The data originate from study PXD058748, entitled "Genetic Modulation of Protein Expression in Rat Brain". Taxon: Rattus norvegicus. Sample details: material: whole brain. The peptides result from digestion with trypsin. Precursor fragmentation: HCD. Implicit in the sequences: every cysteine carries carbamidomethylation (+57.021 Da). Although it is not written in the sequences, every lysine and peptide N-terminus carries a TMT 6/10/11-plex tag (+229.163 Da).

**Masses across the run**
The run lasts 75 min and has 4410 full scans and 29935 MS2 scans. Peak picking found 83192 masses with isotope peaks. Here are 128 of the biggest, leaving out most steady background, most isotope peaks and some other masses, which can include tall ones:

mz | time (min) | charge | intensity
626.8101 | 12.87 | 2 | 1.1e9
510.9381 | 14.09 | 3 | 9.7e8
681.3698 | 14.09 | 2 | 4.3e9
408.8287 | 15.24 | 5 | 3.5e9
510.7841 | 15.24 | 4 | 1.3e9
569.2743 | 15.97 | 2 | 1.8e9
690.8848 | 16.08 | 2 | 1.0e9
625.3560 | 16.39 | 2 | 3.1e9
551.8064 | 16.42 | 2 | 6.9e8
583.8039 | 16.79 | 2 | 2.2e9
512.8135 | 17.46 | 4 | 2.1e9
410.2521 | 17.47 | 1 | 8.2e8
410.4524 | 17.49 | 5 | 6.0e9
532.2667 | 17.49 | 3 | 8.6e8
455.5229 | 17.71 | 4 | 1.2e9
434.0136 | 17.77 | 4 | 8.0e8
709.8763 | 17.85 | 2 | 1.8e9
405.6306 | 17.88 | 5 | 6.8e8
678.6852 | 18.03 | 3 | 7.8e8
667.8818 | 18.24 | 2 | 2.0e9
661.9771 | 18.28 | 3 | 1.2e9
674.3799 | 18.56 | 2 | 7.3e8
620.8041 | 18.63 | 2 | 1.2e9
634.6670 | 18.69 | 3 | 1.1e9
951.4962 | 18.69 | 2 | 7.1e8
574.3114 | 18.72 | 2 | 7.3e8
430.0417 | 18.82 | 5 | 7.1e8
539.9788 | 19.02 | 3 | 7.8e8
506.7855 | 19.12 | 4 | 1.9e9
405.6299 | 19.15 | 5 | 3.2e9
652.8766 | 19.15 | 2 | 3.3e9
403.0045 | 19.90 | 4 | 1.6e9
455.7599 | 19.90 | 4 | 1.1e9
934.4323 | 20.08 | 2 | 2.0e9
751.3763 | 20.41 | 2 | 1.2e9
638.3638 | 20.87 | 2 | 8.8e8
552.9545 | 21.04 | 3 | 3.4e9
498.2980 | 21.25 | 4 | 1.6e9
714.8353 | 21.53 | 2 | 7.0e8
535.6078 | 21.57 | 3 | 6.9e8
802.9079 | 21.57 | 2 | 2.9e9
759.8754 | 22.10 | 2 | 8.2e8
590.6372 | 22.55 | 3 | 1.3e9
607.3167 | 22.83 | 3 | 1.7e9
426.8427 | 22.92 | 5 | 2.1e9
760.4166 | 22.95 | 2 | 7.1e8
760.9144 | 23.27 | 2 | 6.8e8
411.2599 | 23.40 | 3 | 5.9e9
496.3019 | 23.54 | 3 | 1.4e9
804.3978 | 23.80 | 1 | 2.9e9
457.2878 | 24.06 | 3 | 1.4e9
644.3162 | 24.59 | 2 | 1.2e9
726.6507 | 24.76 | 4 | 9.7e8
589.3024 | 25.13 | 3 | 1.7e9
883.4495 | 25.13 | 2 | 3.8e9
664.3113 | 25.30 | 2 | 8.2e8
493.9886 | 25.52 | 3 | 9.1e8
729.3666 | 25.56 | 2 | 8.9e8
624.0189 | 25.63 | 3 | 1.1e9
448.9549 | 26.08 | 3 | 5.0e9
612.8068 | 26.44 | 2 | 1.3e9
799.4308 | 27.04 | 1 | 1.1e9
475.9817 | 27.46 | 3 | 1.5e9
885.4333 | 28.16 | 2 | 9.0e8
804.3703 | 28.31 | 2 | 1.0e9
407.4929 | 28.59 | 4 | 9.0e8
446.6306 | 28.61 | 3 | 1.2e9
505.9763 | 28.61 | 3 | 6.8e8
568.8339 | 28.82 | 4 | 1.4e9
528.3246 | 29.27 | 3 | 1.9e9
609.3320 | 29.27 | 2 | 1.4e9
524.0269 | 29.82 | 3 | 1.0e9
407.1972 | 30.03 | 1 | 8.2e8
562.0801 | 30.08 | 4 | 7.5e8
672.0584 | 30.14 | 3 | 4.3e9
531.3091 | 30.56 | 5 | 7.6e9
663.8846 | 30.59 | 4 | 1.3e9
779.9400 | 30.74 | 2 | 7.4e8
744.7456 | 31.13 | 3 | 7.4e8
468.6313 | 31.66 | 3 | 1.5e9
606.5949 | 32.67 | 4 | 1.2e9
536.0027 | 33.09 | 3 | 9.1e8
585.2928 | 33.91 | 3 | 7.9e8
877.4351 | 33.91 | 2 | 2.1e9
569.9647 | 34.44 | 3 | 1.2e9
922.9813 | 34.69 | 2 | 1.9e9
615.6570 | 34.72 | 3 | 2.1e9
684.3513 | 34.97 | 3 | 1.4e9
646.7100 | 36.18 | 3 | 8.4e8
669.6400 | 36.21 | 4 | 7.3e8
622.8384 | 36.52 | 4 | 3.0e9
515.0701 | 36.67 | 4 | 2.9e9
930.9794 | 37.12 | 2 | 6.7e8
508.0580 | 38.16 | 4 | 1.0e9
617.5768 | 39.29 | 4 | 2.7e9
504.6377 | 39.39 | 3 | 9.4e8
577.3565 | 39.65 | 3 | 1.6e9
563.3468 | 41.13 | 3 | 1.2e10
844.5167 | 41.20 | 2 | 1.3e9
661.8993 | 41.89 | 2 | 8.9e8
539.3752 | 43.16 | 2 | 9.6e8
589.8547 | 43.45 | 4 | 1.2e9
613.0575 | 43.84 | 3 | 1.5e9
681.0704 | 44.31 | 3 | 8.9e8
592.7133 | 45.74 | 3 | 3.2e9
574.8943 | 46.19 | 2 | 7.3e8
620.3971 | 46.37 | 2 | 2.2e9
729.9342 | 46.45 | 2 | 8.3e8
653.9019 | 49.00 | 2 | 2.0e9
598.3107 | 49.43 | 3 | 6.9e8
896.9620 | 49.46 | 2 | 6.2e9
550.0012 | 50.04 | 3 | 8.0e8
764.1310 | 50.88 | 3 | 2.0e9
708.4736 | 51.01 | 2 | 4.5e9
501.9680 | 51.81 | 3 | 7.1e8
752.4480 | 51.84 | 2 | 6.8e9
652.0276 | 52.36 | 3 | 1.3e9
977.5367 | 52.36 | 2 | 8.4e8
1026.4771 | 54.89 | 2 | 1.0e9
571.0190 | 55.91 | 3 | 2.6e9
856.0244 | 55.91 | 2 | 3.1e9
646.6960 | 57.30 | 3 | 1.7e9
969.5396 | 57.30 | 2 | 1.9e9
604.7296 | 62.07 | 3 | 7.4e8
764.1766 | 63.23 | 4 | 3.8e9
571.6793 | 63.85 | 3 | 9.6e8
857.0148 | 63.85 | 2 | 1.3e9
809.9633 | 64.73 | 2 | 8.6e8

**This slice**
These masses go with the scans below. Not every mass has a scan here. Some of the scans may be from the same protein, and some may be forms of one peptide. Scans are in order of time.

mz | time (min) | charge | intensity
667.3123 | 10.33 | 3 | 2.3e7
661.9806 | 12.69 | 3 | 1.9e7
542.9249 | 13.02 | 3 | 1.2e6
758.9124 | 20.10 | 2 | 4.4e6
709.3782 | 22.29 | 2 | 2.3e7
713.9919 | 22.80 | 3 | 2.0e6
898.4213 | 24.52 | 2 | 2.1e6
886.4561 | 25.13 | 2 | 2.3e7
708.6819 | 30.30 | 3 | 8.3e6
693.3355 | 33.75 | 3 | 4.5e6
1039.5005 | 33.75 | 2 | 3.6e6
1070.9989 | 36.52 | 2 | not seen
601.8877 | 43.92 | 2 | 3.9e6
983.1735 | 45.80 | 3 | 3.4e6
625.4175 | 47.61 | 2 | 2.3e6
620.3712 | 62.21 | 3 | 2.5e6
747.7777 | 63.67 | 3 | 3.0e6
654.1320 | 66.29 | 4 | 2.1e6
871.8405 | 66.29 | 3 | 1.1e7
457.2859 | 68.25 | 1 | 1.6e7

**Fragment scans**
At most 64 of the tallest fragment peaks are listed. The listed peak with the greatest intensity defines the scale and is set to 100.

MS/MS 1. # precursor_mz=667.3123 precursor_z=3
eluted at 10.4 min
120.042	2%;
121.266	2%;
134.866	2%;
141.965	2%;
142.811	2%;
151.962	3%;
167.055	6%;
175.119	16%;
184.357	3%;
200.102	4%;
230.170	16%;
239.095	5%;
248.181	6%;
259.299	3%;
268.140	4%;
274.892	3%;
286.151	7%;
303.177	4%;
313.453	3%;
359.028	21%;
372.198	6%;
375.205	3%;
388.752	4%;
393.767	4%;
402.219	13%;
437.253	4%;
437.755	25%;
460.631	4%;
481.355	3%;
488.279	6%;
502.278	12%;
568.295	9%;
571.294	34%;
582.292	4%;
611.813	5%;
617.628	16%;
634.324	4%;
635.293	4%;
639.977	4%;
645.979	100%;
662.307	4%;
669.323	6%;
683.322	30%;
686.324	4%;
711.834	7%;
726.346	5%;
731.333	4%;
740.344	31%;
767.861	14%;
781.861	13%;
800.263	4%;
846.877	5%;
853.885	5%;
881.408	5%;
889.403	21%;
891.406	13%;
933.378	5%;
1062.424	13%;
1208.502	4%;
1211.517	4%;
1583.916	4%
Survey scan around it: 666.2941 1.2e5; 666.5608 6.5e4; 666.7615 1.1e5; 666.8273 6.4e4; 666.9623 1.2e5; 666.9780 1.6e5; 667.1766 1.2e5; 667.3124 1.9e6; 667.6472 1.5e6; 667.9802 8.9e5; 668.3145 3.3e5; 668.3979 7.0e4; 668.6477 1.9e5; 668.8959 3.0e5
Top candidate: GDKDECSDGGM(+15.99)AQR
Chance of being right: 0.99
Alternatives: none in contention
Protein: Centrosomal protein 170B (Cep170b, D4A1G8)
Marked peaks: y1 = 175.119, whole tag = 230.170, y2-NH3 = 286.151, y2 = 303.177, b2 = 402.219, b4²⁺ = 437.755, b5²⁺ = 502.278, y6-CH4SO = 571.294, b6²⁺ = 582.292, y6 = 635.293, parent-CH4SO³⁺ = 645.979, b8²⁺ = 683.322, y7-CH4SO = 686.324, b9²⁺ = 711.834, b10-H2O²⁺ = 731.333, b10²⁺ = 740.344, y9-CH4SO = 933.378, y10-CH4SO = 1062.424

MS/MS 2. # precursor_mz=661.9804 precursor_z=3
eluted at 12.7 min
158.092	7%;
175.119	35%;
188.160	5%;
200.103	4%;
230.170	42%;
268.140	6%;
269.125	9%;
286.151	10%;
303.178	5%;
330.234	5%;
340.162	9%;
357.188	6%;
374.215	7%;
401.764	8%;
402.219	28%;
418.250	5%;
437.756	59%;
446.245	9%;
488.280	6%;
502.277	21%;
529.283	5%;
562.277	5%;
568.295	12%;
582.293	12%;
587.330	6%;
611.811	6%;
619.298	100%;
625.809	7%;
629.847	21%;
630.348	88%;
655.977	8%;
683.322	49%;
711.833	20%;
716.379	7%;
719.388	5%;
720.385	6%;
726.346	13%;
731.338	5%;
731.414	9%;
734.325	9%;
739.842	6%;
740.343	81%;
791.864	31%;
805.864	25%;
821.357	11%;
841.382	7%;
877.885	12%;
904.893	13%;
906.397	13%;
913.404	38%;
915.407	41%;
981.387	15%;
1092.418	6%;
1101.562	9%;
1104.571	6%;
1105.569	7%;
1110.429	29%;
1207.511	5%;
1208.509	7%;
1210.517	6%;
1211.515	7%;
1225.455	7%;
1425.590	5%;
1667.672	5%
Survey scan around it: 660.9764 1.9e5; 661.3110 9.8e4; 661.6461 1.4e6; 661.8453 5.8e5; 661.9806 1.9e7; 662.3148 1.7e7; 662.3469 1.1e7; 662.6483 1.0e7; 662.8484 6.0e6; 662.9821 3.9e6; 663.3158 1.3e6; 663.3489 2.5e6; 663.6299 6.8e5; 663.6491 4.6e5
Against scan 1, the neutral mass is about 16.00 Da lighter. The peaks in common include scan 1's b4²⁺, b5²⁺, b6²⁺, b8²⁺, b9²⁺, b10²⁺, y1 and y2. Moved by the same mass: scan 1's y6 to 619.298.
Top candidate: GDKDECSDGGMAQR
Chance of being right: 0.99
Alternatives: none in contention
Protein: Centrosomal protein 170B (Cep170b, D4A1G8)
Marked peaks: y1-NH3 = 158.092, y1 = 175.119, int. AQ = 200.103, whole tag = 230.170, y2-NH3 = 286.151, y2 = 303.178, y3-NH3 = 357.188, y3 = 374.215, b2 = 402.219, b4²⁺ = 437.756, b5²⁺ = 502.277, y5 = 562.277, b6²⁺ = 582.293, y6 = 619.298, b7²⁺ = 625.809, parent-H2O³⁺ = 655.977, b8²⁺ = 683.322, b9²⁺ = 711.833, b10-H2O²⁺ = 731.338, y7 = 734.325, b10²⁺ = 740.343, y12²⁺ = 791.864, b11²⁺ = 805.864, y8 = 821.357, b12²⁺ = 841.382, y9 = 981.387, y10-H2O = 1092.418, y10 = 1110.429, y11 = 1225.455

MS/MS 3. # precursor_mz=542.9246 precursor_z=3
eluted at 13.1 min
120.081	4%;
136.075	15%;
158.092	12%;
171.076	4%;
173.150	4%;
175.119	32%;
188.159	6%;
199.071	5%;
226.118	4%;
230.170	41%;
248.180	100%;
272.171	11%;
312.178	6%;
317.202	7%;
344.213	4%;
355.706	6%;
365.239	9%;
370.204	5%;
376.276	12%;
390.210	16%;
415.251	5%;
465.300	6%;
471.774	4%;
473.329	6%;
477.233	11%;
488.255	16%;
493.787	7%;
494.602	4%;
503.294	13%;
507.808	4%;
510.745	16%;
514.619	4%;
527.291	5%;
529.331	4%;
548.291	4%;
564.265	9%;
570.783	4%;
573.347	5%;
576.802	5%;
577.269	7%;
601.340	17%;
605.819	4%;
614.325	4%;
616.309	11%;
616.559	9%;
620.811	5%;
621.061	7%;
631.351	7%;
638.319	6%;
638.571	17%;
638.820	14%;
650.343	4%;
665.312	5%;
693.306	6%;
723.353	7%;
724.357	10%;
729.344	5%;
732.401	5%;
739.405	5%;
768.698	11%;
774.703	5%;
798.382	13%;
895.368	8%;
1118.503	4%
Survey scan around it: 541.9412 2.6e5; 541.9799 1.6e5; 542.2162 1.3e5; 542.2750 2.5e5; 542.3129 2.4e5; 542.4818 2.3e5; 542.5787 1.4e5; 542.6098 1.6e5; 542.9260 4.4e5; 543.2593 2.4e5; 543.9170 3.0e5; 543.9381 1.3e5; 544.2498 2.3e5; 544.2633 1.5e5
Top candidate: SCSESDTQLSQR
Chance of being right: 0.99
Alternatives: none in contention
Protein: E3 ubiquitin-protein ligase (Rnf157, A0A8I5ZVF8)
Marked peaks: y1-NH3 = 158.092, y1 = 175.119, whole tag = 230.170, b1 = 317.202, y3 = 390.210, b2 = 477.233, y4 = 503.294, b3 = 564.265, y5-NH3 = 614.325, y5 = 631.351, a4 = 665.312, b4 = 693.306, y6 = 732.401, b6 = 895.368

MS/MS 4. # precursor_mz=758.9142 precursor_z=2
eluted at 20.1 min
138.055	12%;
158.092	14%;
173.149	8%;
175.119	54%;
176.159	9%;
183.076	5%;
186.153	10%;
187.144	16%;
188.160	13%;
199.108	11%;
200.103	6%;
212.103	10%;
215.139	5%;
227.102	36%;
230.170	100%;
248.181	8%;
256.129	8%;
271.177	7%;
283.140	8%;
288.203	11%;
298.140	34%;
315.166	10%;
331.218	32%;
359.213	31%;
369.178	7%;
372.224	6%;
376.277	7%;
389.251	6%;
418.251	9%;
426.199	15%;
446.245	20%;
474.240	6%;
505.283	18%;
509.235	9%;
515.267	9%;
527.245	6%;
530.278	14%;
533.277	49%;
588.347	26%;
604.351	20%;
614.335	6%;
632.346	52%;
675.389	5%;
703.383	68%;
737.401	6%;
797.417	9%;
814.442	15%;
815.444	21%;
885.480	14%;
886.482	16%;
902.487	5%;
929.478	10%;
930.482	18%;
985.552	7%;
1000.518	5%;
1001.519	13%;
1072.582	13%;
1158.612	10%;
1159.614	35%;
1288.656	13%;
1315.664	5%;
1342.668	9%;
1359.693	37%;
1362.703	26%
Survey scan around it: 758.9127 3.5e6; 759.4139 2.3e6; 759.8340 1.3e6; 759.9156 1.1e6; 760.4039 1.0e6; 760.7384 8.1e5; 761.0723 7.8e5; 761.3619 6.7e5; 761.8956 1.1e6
Top candidate: ESSVAPEAQTIR
Chance of being right: 0.99
Alternatives: none in contention
Protein: Suppressor of IKBKE 1 (Sike1, Q5FWT9)
Marked peaks: y1-NH3 = 158.092, y1 = 175.119, int. TI-CO = 187.144, int. PE-CO = 199.108, int. AQ = 200.103, int. TI = 215.139, int. PE = 227.102, whole tag = 230.170, y2-NH3 = 271.177, y2 = 288.203, int. APE = 298.140, a1 = 331.218, b1 = 359.213, int. APEA = 369.178, y3-NH3 = 372.224, y3 = 389.251, a2 = 418.251, int. PEAQ = 426.199, b2 = 446.245, a3 = 505.283, b3-H2O = 515.267, int. PEAQT = 527.245, b3 = 533.277, y5 = 588.347, a4 = 604.351, b4-H2O = 614.335, b4 = 632.346, a5 = 675.389, b5 = 703.383, y7-NH3 = 797.417, y7 = 814.442, y8 = 885.480, b7 = 929.478, b8 = 1000.518, y11 = 1158.612

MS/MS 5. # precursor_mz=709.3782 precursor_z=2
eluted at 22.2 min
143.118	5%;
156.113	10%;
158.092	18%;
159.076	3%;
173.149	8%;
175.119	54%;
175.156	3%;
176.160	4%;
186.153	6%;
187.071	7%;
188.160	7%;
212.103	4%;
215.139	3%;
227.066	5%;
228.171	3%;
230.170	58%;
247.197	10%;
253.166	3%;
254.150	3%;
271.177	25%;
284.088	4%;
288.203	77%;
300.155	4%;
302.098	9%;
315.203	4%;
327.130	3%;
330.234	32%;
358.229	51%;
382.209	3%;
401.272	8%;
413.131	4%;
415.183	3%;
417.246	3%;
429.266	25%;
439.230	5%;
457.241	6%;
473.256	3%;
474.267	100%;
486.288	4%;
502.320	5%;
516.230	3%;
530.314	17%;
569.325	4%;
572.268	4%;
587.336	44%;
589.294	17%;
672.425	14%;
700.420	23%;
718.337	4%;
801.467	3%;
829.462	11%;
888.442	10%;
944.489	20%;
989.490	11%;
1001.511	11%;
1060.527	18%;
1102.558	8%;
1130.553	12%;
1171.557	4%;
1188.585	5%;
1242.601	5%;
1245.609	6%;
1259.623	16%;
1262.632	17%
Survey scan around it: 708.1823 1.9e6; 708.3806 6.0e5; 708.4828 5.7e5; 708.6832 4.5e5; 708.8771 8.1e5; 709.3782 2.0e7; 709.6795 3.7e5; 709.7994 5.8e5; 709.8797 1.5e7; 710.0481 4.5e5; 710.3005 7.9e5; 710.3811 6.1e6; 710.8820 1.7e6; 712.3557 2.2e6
Top candidate: QATGIEDGELR
Chance of being right: 0.99
Alternatives: none in contention
Protein: Cullin-4B (Cul4b, A6JMK5)
Marked peaks: y1-NH3 = 158.092, int. TG = 159.076, y1 = 175.119, int. GE = 187.071, whole tag = 230.170, y2-NH3 = 271.177, int. EDG-H2O = 284.088, y2 = 288.203, int. GIE = 300.155, int. EDG = 302.098, a1 = 330.234, b1 = 358.229, a2 = 401.272, int. GIED = 415.183, y3 = 417.246, b2 = 429.266, y4-NH3 = 457.241, y4 = 474.267, a3 = 502.320, b3 = 530.314, b4-H2O = 569.325, y5-NH3 = 572.268, b4 = 587.336, y5 = 589.294, a5 = 672.425, b5 = 700.420, y6 = 718.337, a6 = 801.467, b6 = 829.462, y8 = 888.442, b7 = 944.489, y9 = 989.490, b8 = 1001.511, y10 = 1060.527, a9 = 1102.558, b9 = 1130.553

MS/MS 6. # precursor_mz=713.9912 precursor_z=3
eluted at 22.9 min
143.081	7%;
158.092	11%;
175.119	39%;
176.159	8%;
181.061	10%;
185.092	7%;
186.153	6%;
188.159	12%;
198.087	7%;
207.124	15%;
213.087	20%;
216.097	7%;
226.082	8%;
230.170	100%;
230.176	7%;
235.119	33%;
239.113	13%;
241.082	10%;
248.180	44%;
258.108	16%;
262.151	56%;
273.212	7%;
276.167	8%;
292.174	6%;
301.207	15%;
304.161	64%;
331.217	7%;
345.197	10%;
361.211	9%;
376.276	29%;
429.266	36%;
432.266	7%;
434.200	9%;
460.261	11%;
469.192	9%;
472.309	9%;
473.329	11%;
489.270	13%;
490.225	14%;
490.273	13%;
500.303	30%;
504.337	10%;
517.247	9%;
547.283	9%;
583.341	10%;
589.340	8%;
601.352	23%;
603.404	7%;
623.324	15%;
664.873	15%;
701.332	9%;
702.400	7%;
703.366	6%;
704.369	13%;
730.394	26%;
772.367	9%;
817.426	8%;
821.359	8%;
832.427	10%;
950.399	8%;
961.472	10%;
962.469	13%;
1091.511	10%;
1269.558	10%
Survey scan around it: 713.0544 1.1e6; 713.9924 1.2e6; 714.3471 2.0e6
Top candidate: AQATESQNMENCLGDSR
Chance of being right: 0.99
Alternatives: none in contention
Protein: LIM domain and actin-binding protein 1 (Lima1, F1LR10)
Marked peaks: y1-NH3 = 158.092, y1 = 175.119, whole tag = 230.170, y2 = 262.151, a1 = 273.212, b1 = 301.207, b2 = 429.266, y4 = 434.200, a3 = 472.309, b3 = 500.303, y5 = 547.283, b4-H2O = 583.341, b4 = 601.352, a5 = 702.400, b5 = 730.394, b6 = 817.426, y7 = 821.359, y8 = 950.399

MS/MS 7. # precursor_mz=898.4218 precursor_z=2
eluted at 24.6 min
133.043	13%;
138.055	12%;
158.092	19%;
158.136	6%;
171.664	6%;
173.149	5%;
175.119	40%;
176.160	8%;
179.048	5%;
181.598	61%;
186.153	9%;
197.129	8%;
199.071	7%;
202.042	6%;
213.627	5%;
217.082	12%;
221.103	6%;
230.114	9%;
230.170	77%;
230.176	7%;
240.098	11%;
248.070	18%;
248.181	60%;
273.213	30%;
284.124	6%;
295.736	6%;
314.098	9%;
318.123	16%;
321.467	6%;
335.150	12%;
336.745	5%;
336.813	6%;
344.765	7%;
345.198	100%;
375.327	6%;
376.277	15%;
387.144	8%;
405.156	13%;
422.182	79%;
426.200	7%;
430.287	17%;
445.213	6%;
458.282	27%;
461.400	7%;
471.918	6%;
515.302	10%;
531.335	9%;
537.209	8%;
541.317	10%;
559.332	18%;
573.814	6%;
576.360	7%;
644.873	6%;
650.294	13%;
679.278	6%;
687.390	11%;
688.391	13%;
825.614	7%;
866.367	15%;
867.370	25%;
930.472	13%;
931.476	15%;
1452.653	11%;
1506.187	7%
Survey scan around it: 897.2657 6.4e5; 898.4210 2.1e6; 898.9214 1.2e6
Top candidate: DLTQQDSELDSCR
Chance of being right: 0.99
Alternatives: none in contention
Protein: Centrosomal protein 170B (Cep170b, D4A1G8)
Marked peaks: imm(C(cam)) = 133.043, y1-NH3 = 158.092, y1 = 175.119, int. SE-H2O = 199.071, int. SE = 217.082, int. TQ = 230.114, whole tag = 230.170, int. SC = 248.070, y2-NH3 = 318.123, y2 = 335.150, b1 = 345.198, y3-NH3 = 405.156, y3 = 422.182, a2 = 430.287, b2 = 458.282, a3 = 531.335, y4 = 537.209, b3-H2O = 541.317, b3 = 559.332, y5 = 650.294, b4 = 687.390, y7 = 866.367, b6 = 930.472, b6 iso1 = 931.476

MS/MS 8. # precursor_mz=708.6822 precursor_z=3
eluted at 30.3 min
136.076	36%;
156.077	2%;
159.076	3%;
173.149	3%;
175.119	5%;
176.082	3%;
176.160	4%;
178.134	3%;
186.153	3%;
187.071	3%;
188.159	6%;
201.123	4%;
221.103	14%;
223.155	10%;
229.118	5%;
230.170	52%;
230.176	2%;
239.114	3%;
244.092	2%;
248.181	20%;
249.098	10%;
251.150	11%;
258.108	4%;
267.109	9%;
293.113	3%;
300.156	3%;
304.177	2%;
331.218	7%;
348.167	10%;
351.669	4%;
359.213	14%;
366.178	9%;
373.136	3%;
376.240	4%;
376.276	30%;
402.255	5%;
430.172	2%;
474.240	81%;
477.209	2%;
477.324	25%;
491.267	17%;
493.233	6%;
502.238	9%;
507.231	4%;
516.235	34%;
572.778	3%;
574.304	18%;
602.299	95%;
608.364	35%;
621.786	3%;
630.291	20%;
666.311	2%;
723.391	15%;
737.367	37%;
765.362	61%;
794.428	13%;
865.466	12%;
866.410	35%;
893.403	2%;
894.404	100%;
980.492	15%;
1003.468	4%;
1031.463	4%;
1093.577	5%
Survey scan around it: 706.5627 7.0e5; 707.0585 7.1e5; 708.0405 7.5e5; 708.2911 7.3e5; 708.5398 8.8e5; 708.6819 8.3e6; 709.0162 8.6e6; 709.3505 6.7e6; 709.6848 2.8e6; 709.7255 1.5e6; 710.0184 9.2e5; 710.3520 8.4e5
Top candidate: EDQYEHLDAADMTK
Chance of being right: 0.99
Alternatives: none in contention
Protein: Heat shock 70 kDa protein 4 (Hspa4, O88600)
Marked peaks: imm(Y) = 136.076, int. DA-CO = 159.076, int. DA = 187.071, int. LD-CO = 201.123, int. HL-CO = 223.155, int. LD = 229.118, whole tag = 230.170, int. EH-CO = 239.114, int. DQ = 244.092, int. EH-H2O = 249.098, int. HL = 251.150, int. DAA = 258.108, int. EH = 267.109, int. YE = 293.113, int. LDA = 300.156, a1 = 331.218, b1 = 359.213, int. HLD = 366.178, int. DAAD = 373.136, y1 = 376.276, int. YEH = 430.172, b2 = 474.240, y2 = 477.324, b6-H2O²⁺ = 507.231, b6²⁺ = 516.235, b7²⁺ = 572.778, a3 = 574.304, b3 = 602.299, y3 = 608.364, b8²⁺ = 630.291, y4 = 723.391, a4 = 737.367, b4 = 765.362, y5 = 794.428, y6 = 865.466, a5 = 866.410, b5 = 894.404, y7 = 980.492, a6 = 1003.468, b6 = 1031.463, y8 = 1093.577

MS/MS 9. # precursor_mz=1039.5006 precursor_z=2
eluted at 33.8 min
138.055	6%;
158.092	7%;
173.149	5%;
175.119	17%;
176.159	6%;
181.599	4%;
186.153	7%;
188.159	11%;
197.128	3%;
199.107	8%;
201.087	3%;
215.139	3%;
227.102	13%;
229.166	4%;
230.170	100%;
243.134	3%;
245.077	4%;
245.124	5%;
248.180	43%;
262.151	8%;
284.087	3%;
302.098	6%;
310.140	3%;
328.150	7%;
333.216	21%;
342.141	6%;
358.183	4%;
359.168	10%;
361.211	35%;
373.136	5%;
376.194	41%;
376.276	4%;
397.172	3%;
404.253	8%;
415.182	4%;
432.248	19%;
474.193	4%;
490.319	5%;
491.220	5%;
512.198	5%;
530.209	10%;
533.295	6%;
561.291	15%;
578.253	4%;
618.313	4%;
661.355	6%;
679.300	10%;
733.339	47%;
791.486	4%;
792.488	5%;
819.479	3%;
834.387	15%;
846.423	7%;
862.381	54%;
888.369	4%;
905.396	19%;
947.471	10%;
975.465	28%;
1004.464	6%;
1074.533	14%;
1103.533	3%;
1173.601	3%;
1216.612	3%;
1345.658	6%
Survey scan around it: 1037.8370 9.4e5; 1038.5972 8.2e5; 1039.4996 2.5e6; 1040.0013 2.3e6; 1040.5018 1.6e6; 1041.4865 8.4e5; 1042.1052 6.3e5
Top candidate: MAEGDELVVPETSDNSR
Chance of being right: 0.99
Alternatives: none in contention
Protein: Serine/threonine-protein kinase MRCK alpha (Cdc42bpa, O54874)
Marked peaks: y1-NH3 = 158.092, y1 = 175.119, int. VP = 197.128, int. PE-CO = 199.107, int. AE = 201.087, int. EL-CO = 215.139, int. PE = 227.102, whole tag = 230.170, int. EL = 243.134, int. DE = 245.077, y2-NH3 = 245.124, y2 = 262.151, int. EGD-H2O = 284.087, int. EGD = 302.098, int. PET-H2O = 310.140, int. PET = 328.150, a1 = 333.216, y3-H2O = 358.183, y3-NH3 = 359.168, b1 = 361.211, int. AEGD = 373.136, y3 = 376.194, a2 = 404.253, int. GDEL = 415.182, b2 = 432.248, y4-NH3 = 474.193, y4 = 491.220, int. PETSD = 530.209, a3 = 533.295, b3 = 561.291, y5 = 578.253, b4 = 618.313, y6 = 679.300, b5 = 733.339, a6 = 834.387, b6 = 862.381, y8-NH3 = 888.369, y8 = 905.396, a7 = 947.471, b7 = 975.465, y9 = 1004.464, b8 = 1074.533, y10 = 1103.533, b9 = 1173.601, y11 = 1216.612, y12 = 1345.658

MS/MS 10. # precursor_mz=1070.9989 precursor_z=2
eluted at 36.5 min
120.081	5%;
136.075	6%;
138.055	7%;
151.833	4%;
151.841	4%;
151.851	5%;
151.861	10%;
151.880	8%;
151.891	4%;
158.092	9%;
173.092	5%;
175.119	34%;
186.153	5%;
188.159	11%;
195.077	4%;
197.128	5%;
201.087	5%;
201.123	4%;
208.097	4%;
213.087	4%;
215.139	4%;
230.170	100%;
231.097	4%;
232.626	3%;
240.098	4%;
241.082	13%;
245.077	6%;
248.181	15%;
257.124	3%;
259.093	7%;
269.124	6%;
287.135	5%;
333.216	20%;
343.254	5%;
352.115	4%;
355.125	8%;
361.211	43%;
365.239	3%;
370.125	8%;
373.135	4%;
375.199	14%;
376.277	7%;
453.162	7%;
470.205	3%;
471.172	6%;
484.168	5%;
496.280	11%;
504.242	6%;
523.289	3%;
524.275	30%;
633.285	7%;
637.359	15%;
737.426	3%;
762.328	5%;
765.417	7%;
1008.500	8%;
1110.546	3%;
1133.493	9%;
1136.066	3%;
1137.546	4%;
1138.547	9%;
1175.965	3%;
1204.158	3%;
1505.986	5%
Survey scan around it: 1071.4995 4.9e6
Top candidate: MYLQQDELEEEEAER
Chance of being right: 0.99
Alternatives: none in contention
Protein: Roundabout homolog 1 (Robo1, O55005)
Marked peaks: imm(Y) = 136.075, y1-NH3 = 158.092, y1 = 175.119, whole tag = 230.170, y2-NH3 = 287.135, a1 = 333.216, int. QDE-H2O = 355.125, b1 = 361.211, int. QDE = 373.135, y3 = 375.199, a2 = 496.280, y4 = 504.242, b2 = 524.275, y5 = 633.285, b3 = 637.359, a4 = 737.426, y6 = 762.328, b4 = 765.417, b6 = 1008.500, y9 = 1133.493, b7 = 1137.546

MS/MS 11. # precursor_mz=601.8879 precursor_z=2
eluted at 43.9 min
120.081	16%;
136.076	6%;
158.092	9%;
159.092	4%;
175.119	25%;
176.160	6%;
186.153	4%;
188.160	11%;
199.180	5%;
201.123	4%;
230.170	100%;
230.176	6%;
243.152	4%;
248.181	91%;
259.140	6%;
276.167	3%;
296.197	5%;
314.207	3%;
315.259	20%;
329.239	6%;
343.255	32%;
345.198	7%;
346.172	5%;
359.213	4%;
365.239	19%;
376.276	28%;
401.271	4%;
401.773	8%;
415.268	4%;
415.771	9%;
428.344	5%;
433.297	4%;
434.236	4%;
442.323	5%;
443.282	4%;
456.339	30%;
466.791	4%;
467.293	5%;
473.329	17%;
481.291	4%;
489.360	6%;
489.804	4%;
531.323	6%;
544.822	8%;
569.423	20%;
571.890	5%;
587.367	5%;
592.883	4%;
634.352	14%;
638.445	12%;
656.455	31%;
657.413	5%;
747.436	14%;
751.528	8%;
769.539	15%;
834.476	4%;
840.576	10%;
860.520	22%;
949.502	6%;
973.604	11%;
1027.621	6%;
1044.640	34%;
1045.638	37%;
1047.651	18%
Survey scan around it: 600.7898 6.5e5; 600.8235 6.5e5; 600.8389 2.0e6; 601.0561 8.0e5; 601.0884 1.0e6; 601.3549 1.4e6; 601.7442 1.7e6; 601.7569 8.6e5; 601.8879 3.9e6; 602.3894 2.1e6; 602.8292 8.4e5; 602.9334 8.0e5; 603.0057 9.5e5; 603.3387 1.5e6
Top candidate: LLISLASTR
Chance of being right: 0.99
Alternatives: none in contention
Protein: Ig-like domain-containing protein (A0ABK0L243)
Marked peaks: y1-NH3 = 158.092, y1 = 175.119, whole tag = 230.170, y2-NH3 = 259.140, y2 = 276.167, int. LIS-H2O = 296.197, int. LIS = 314.207, a1 = 315.259, b1 = 343.255, y3-NH3 = 346.172, a2 = 428.344, y4 = 434.236, b2 = 456.339, b3 = 569.423, parent-H2O²⁺ = 592.883, y6 = 634.352, b4-H2O = 638.445, b4 = 656.455, y7 = 747.436, b5-H2O = 751.528, b5 = 769.539, b6 = 840.576, y8 = 860.520

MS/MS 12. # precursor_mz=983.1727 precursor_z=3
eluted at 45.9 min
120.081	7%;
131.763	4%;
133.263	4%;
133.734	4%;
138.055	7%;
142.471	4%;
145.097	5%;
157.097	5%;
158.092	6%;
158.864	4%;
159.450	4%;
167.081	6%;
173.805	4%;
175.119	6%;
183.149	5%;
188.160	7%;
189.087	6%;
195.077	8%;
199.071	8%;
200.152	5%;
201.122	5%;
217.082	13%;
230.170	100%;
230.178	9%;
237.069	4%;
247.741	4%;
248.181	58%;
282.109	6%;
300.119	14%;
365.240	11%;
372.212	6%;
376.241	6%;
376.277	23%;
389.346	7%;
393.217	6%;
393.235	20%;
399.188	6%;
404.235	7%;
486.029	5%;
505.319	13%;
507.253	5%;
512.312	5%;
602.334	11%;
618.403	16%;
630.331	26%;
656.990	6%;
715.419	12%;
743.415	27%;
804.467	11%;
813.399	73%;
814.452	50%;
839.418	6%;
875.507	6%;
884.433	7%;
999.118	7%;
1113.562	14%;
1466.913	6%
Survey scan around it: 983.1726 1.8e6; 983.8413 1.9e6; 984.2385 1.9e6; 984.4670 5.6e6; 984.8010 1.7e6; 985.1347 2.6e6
Top candidate: SSPEIAPSDVTDESEVVTAADIEK
Chance of being right: 0.90
Alternatives: none in contention
Protein: Epidermal growth factor receptor pathway substrate 15 (Eps15, A0A8I5YC99)
Marked peaks: whole tag = 230.170, int. PSD-H2O = 282.109, int. PSD = 300.119, a2 = 376.241, y1 = 376.277, int. PSDV = 399.188, b2 = 404.235, y2 = 505.319, a4 = 602.334, y3 = 618.403, b4 = 630.331, y4-H2O = 715.419, b5 = 743.415, y5 = 804.467, b6 = 814.452, y6 = 875.507, b9 = 1113.562

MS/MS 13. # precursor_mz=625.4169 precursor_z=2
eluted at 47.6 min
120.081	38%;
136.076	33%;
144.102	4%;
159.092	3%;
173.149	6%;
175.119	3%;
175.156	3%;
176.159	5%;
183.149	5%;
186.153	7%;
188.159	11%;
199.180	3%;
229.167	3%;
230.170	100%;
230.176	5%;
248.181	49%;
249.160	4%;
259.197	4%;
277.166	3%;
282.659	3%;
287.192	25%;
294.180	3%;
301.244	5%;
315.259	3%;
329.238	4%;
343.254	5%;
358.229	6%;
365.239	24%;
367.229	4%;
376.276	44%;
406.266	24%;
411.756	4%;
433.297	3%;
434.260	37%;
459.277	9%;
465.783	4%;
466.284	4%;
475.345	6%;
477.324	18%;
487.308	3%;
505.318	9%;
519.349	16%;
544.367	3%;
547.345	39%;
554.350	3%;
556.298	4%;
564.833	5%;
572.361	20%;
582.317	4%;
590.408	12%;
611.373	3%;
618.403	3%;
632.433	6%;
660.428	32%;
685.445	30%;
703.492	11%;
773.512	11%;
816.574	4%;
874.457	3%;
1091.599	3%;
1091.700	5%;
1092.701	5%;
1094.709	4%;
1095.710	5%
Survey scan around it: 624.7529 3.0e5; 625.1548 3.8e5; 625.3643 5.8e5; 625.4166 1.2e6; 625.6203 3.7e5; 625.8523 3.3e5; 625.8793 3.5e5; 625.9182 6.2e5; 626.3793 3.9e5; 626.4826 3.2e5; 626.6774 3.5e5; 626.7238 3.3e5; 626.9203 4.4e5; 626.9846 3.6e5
Top candidate: GFLLLTK
Chance of being right: 0.99
Alternatives: none in contention
Protein: Lysosomal-trafficking regulator (Lyst, A0A8I6B436)
Marked peaks: imm(F) = 120.081, whole tag = 230.170, a1 = 259.197, b1 = 287.192, y1 = 376.276, a2 = 406.266, b2 = 434.260, y2 = 477.324, a3 = 519.349, b3 = 547.345, y3 = 590.408, a4 = 632.433, b4 = 660.428, y4 = 703.492, b5 = 773.512, y5 = 816.574

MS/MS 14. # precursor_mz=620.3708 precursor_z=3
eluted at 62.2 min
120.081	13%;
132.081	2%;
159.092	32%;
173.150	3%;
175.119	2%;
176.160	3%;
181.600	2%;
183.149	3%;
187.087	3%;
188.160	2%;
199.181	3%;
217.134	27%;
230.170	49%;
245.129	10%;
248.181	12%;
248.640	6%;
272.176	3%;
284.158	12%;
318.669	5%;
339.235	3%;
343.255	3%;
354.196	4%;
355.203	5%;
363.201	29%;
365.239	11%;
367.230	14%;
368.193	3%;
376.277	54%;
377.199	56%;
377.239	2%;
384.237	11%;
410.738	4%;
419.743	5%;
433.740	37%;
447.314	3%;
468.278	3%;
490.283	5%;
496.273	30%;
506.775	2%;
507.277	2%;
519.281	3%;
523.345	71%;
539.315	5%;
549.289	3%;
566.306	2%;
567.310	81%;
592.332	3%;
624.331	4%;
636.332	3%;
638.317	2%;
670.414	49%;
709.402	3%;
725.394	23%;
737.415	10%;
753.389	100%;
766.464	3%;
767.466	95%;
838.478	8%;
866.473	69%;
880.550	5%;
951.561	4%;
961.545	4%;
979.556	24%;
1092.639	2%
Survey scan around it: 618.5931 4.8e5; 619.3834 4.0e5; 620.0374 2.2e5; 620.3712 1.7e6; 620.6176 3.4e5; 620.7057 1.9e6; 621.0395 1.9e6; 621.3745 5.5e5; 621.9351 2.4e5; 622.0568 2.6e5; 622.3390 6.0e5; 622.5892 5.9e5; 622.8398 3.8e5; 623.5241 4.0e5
Top candidate: HEAWLLLPFFK
Chance of being right: 0.99
Alternatives: none in contention
Protein: Serine/threonine-protein kinase 16 (Stk16, P57760)
Marked peaks: imm(F) = 120.081, imm(W) = 159.092, int. PF-CO = 217.134, whole tag = 230.170, int. PF = 245.129, b2²⁺ = 248.640, b3²⁺ = 284.158, a1 = 339.235, b1 = 367.230, b4-H2O²⁺ = 368.193, y1 = 376.277, b4²⁺ = 377.199, y4²⁺ = 384.237, b5²⁺ = 433.740, a2 = 468.278, b6²⁺ = 490.283, b2 = 496.273, y2 = 523.345, a3 = 539.315, b3 = 567.310, y3 = 670.414, a4 = 725.394, b4 = 753.389, y4 = 767.466, a5 = 838.478, b5 = 866.473, y5 = 880.550, a6 = 951.561, b6-H2O = 961.545, b6 = 979.556, b7 = 1092.639

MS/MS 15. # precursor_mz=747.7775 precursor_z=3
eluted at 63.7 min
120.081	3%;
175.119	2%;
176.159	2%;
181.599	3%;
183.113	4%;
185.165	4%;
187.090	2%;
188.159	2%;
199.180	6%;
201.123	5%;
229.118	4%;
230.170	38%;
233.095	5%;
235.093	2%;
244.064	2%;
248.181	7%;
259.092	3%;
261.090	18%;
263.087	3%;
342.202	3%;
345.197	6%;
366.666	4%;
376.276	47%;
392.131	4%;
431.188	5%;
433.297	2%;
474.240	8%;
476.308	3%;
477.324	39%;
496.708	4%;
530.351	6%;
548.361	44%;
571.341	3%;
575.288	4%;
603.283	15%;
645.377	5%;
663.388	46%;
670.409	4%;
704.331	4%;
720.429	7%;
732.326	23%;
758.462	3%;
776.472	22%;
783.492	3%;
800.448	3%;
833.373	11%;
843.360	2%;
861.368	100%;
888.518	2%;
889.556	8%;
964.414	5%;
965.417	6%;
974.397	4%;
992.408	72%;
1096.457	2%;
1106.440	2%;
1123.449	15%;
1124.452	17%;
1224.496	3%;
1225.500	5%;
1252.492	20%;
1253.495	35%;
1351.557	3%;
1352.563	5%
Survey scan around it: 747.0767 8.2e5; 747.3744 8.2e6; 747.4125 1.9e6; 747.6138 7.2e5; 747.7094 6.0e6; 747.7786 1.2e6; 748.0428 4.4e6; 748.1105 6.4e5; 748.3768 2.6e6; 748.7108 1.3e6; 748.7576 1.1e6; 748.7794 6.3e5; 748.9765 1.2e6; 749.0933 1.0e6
Top candidate: GGVQVLLQHWIEYIK
Chance of being right: 0.60
Alternatives: none in contention
Protein: Cullin-4B (Cul4b, A6JMK5), if the peptide is right
Marked peaks: whole tag = 230.170, y1 = 376.276, b4 = 571.341, b5 = 670.409, b6 = 783.492

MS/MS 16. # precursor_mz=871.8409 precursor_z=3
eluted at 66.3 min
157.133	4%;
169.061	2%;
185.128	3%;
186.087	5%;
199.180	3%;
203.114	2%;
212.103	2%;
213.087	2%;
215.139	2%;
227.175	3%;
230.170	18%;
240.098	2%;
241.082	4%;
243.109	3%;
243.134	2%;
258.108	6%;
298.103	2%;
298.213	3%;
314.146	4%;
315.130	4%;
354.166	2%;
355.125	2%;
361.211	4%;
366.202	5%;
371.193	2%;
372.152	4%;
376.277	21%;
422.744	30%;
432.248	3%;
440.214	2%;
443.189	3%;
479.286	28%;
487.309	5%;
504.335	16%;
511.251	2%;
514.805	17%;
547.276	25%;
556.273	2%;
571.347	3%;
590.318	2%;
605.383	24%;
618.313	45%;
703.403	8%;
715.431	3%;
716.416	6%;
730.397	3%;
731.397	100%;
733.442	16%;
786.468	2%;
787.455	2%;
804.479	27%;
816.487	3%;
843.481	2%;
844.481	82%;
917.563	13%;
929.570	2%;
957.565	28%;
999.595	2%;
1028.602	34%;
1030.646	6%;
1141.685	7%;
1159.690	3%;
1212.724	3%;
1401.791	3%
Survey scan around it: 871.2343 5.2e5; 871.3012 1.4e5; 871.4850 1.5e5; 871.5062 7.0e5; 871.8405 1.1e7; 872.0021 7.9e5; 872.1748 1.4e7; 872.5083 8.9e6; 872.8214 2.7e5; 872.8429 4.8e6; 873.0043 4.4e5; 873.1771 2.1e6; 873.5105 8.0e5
Top candidate: MADAIILAIAGGQELLAQTQK
Chance of being right: 0.99
Alternatives: none in contention
Protein: Protein transport protein Sec31A (Sec31a, Q9Z2Q1)
Marked peaks: int. AI-CO = 157.133, int. AI = 185.128, int. GQ = 186.087, int. II-CO = 199.180, int. EL-CO = 215.139, int. II = 227.175, whole tag = 230.170, int. QE-H2O = 240.098, int. GGQ = 243.109, int. EL = 243.134, int. QE = 258.108, int. AII = 298.213, int. AGGQ = 314.146, int. GQE = 315.130, b1 = 361.211, int. QEL = 371.193, int. GGQE = 372.152, y1 = 376.277, b2 = 432.248, y2-NH3 = 487.309, y2 = 504.335, b3 = 547.276, y8-H2O²⁺ = 571.347, a4 = 590.318, y3 = 605.383, b4 = 618.313, a5 = 703.403, y4-H2O = 715.431, y4-NH3 = 716.416, b5 = 731.397, y4 = 733.442, y5-H2O = 786.468, y5-NH3 = 787.455, y5 = 804.479, a6 = 816.487, b6 = 844.481, y6 = 917.563, a7 = 929.570, b7 = 957.565, b8 = 1028.602, y7 = 1030.646, b9 = 1141.685, y8 = 1159.690, b10 = 1212.724, y11 = 1401.791

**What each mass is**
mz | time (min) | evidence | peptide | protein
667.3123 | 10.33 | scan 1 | GDKDECSDGGM(+15.99)AQR | Cep170b
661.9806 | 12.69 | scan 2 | GDKDECSDGGMAQR | Cep170b
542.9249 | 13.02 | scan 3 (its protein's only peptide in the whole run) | SCSESDTQLSQR | Rnf157 (rests on one peptide)
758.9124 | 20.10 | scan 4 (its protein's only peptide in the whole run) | ESSVAPEAQTIR | Sike1 (rests on one peptide)
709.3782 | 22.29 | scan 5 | QATGIEDGELR | Cul4b
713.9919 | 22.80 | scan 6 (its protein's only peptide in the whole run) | AQATESQNMENCLGDSR | Lima1 (rests on one peptide)
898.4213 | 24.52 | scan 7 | DLTQQDSELDSCR | Cep170b
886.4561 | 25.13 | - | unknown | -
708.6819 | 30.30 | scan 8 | EDQYEHLDAADMTK | Hspa4
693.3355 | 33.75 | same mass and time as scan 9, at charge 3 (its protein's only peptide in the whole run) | MAEGDELVVPETSDNSR | Cdc42bpa (rests on one peptide)
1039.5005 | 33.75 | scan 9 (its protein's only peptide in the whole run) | MAEGDELVVPETSDNSR | Cdc42bpa (rests on one peptide)
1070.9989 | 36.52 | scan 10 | MYLQQDELEEEEAER | Robo1
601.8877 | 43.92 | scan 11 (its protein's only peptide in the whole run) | LLISLASTR | Ig-like domain-containing protein (A0ABK0L243) (rests on one peptide)
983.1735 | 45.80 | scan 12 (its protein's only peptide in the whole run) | SSPEIAPSDVTDESEVVTAADIEK | Eps15 (rests on one peptide)
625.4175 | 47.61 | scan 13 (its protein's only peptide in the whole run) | GFLLLTK | Lyst (rests on one peptide)
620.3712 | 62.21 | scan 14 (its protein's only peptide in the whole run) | HEAWLLLPFFK | Stk16 (rests on one peptide)
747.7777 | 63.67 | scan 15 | GGVQVLLQHWIEYIK (uncertain) | Cul4b, if the peptide is right
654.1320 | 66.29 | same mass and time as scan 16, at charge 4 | MADAIILAIAGGQELLAQTQK | Sec31a
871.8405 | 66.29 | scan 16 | MADAIILAIAGGQELLAQTQK | Sec31a
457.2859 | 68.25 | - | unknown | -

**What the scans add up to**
- Scans 1, 2 and 7: 2 peptides of Centrosomal protein 170B (Cep170b, D4A1G8). These scans cover residues 197-209 and 612-625 of its 1575 residues.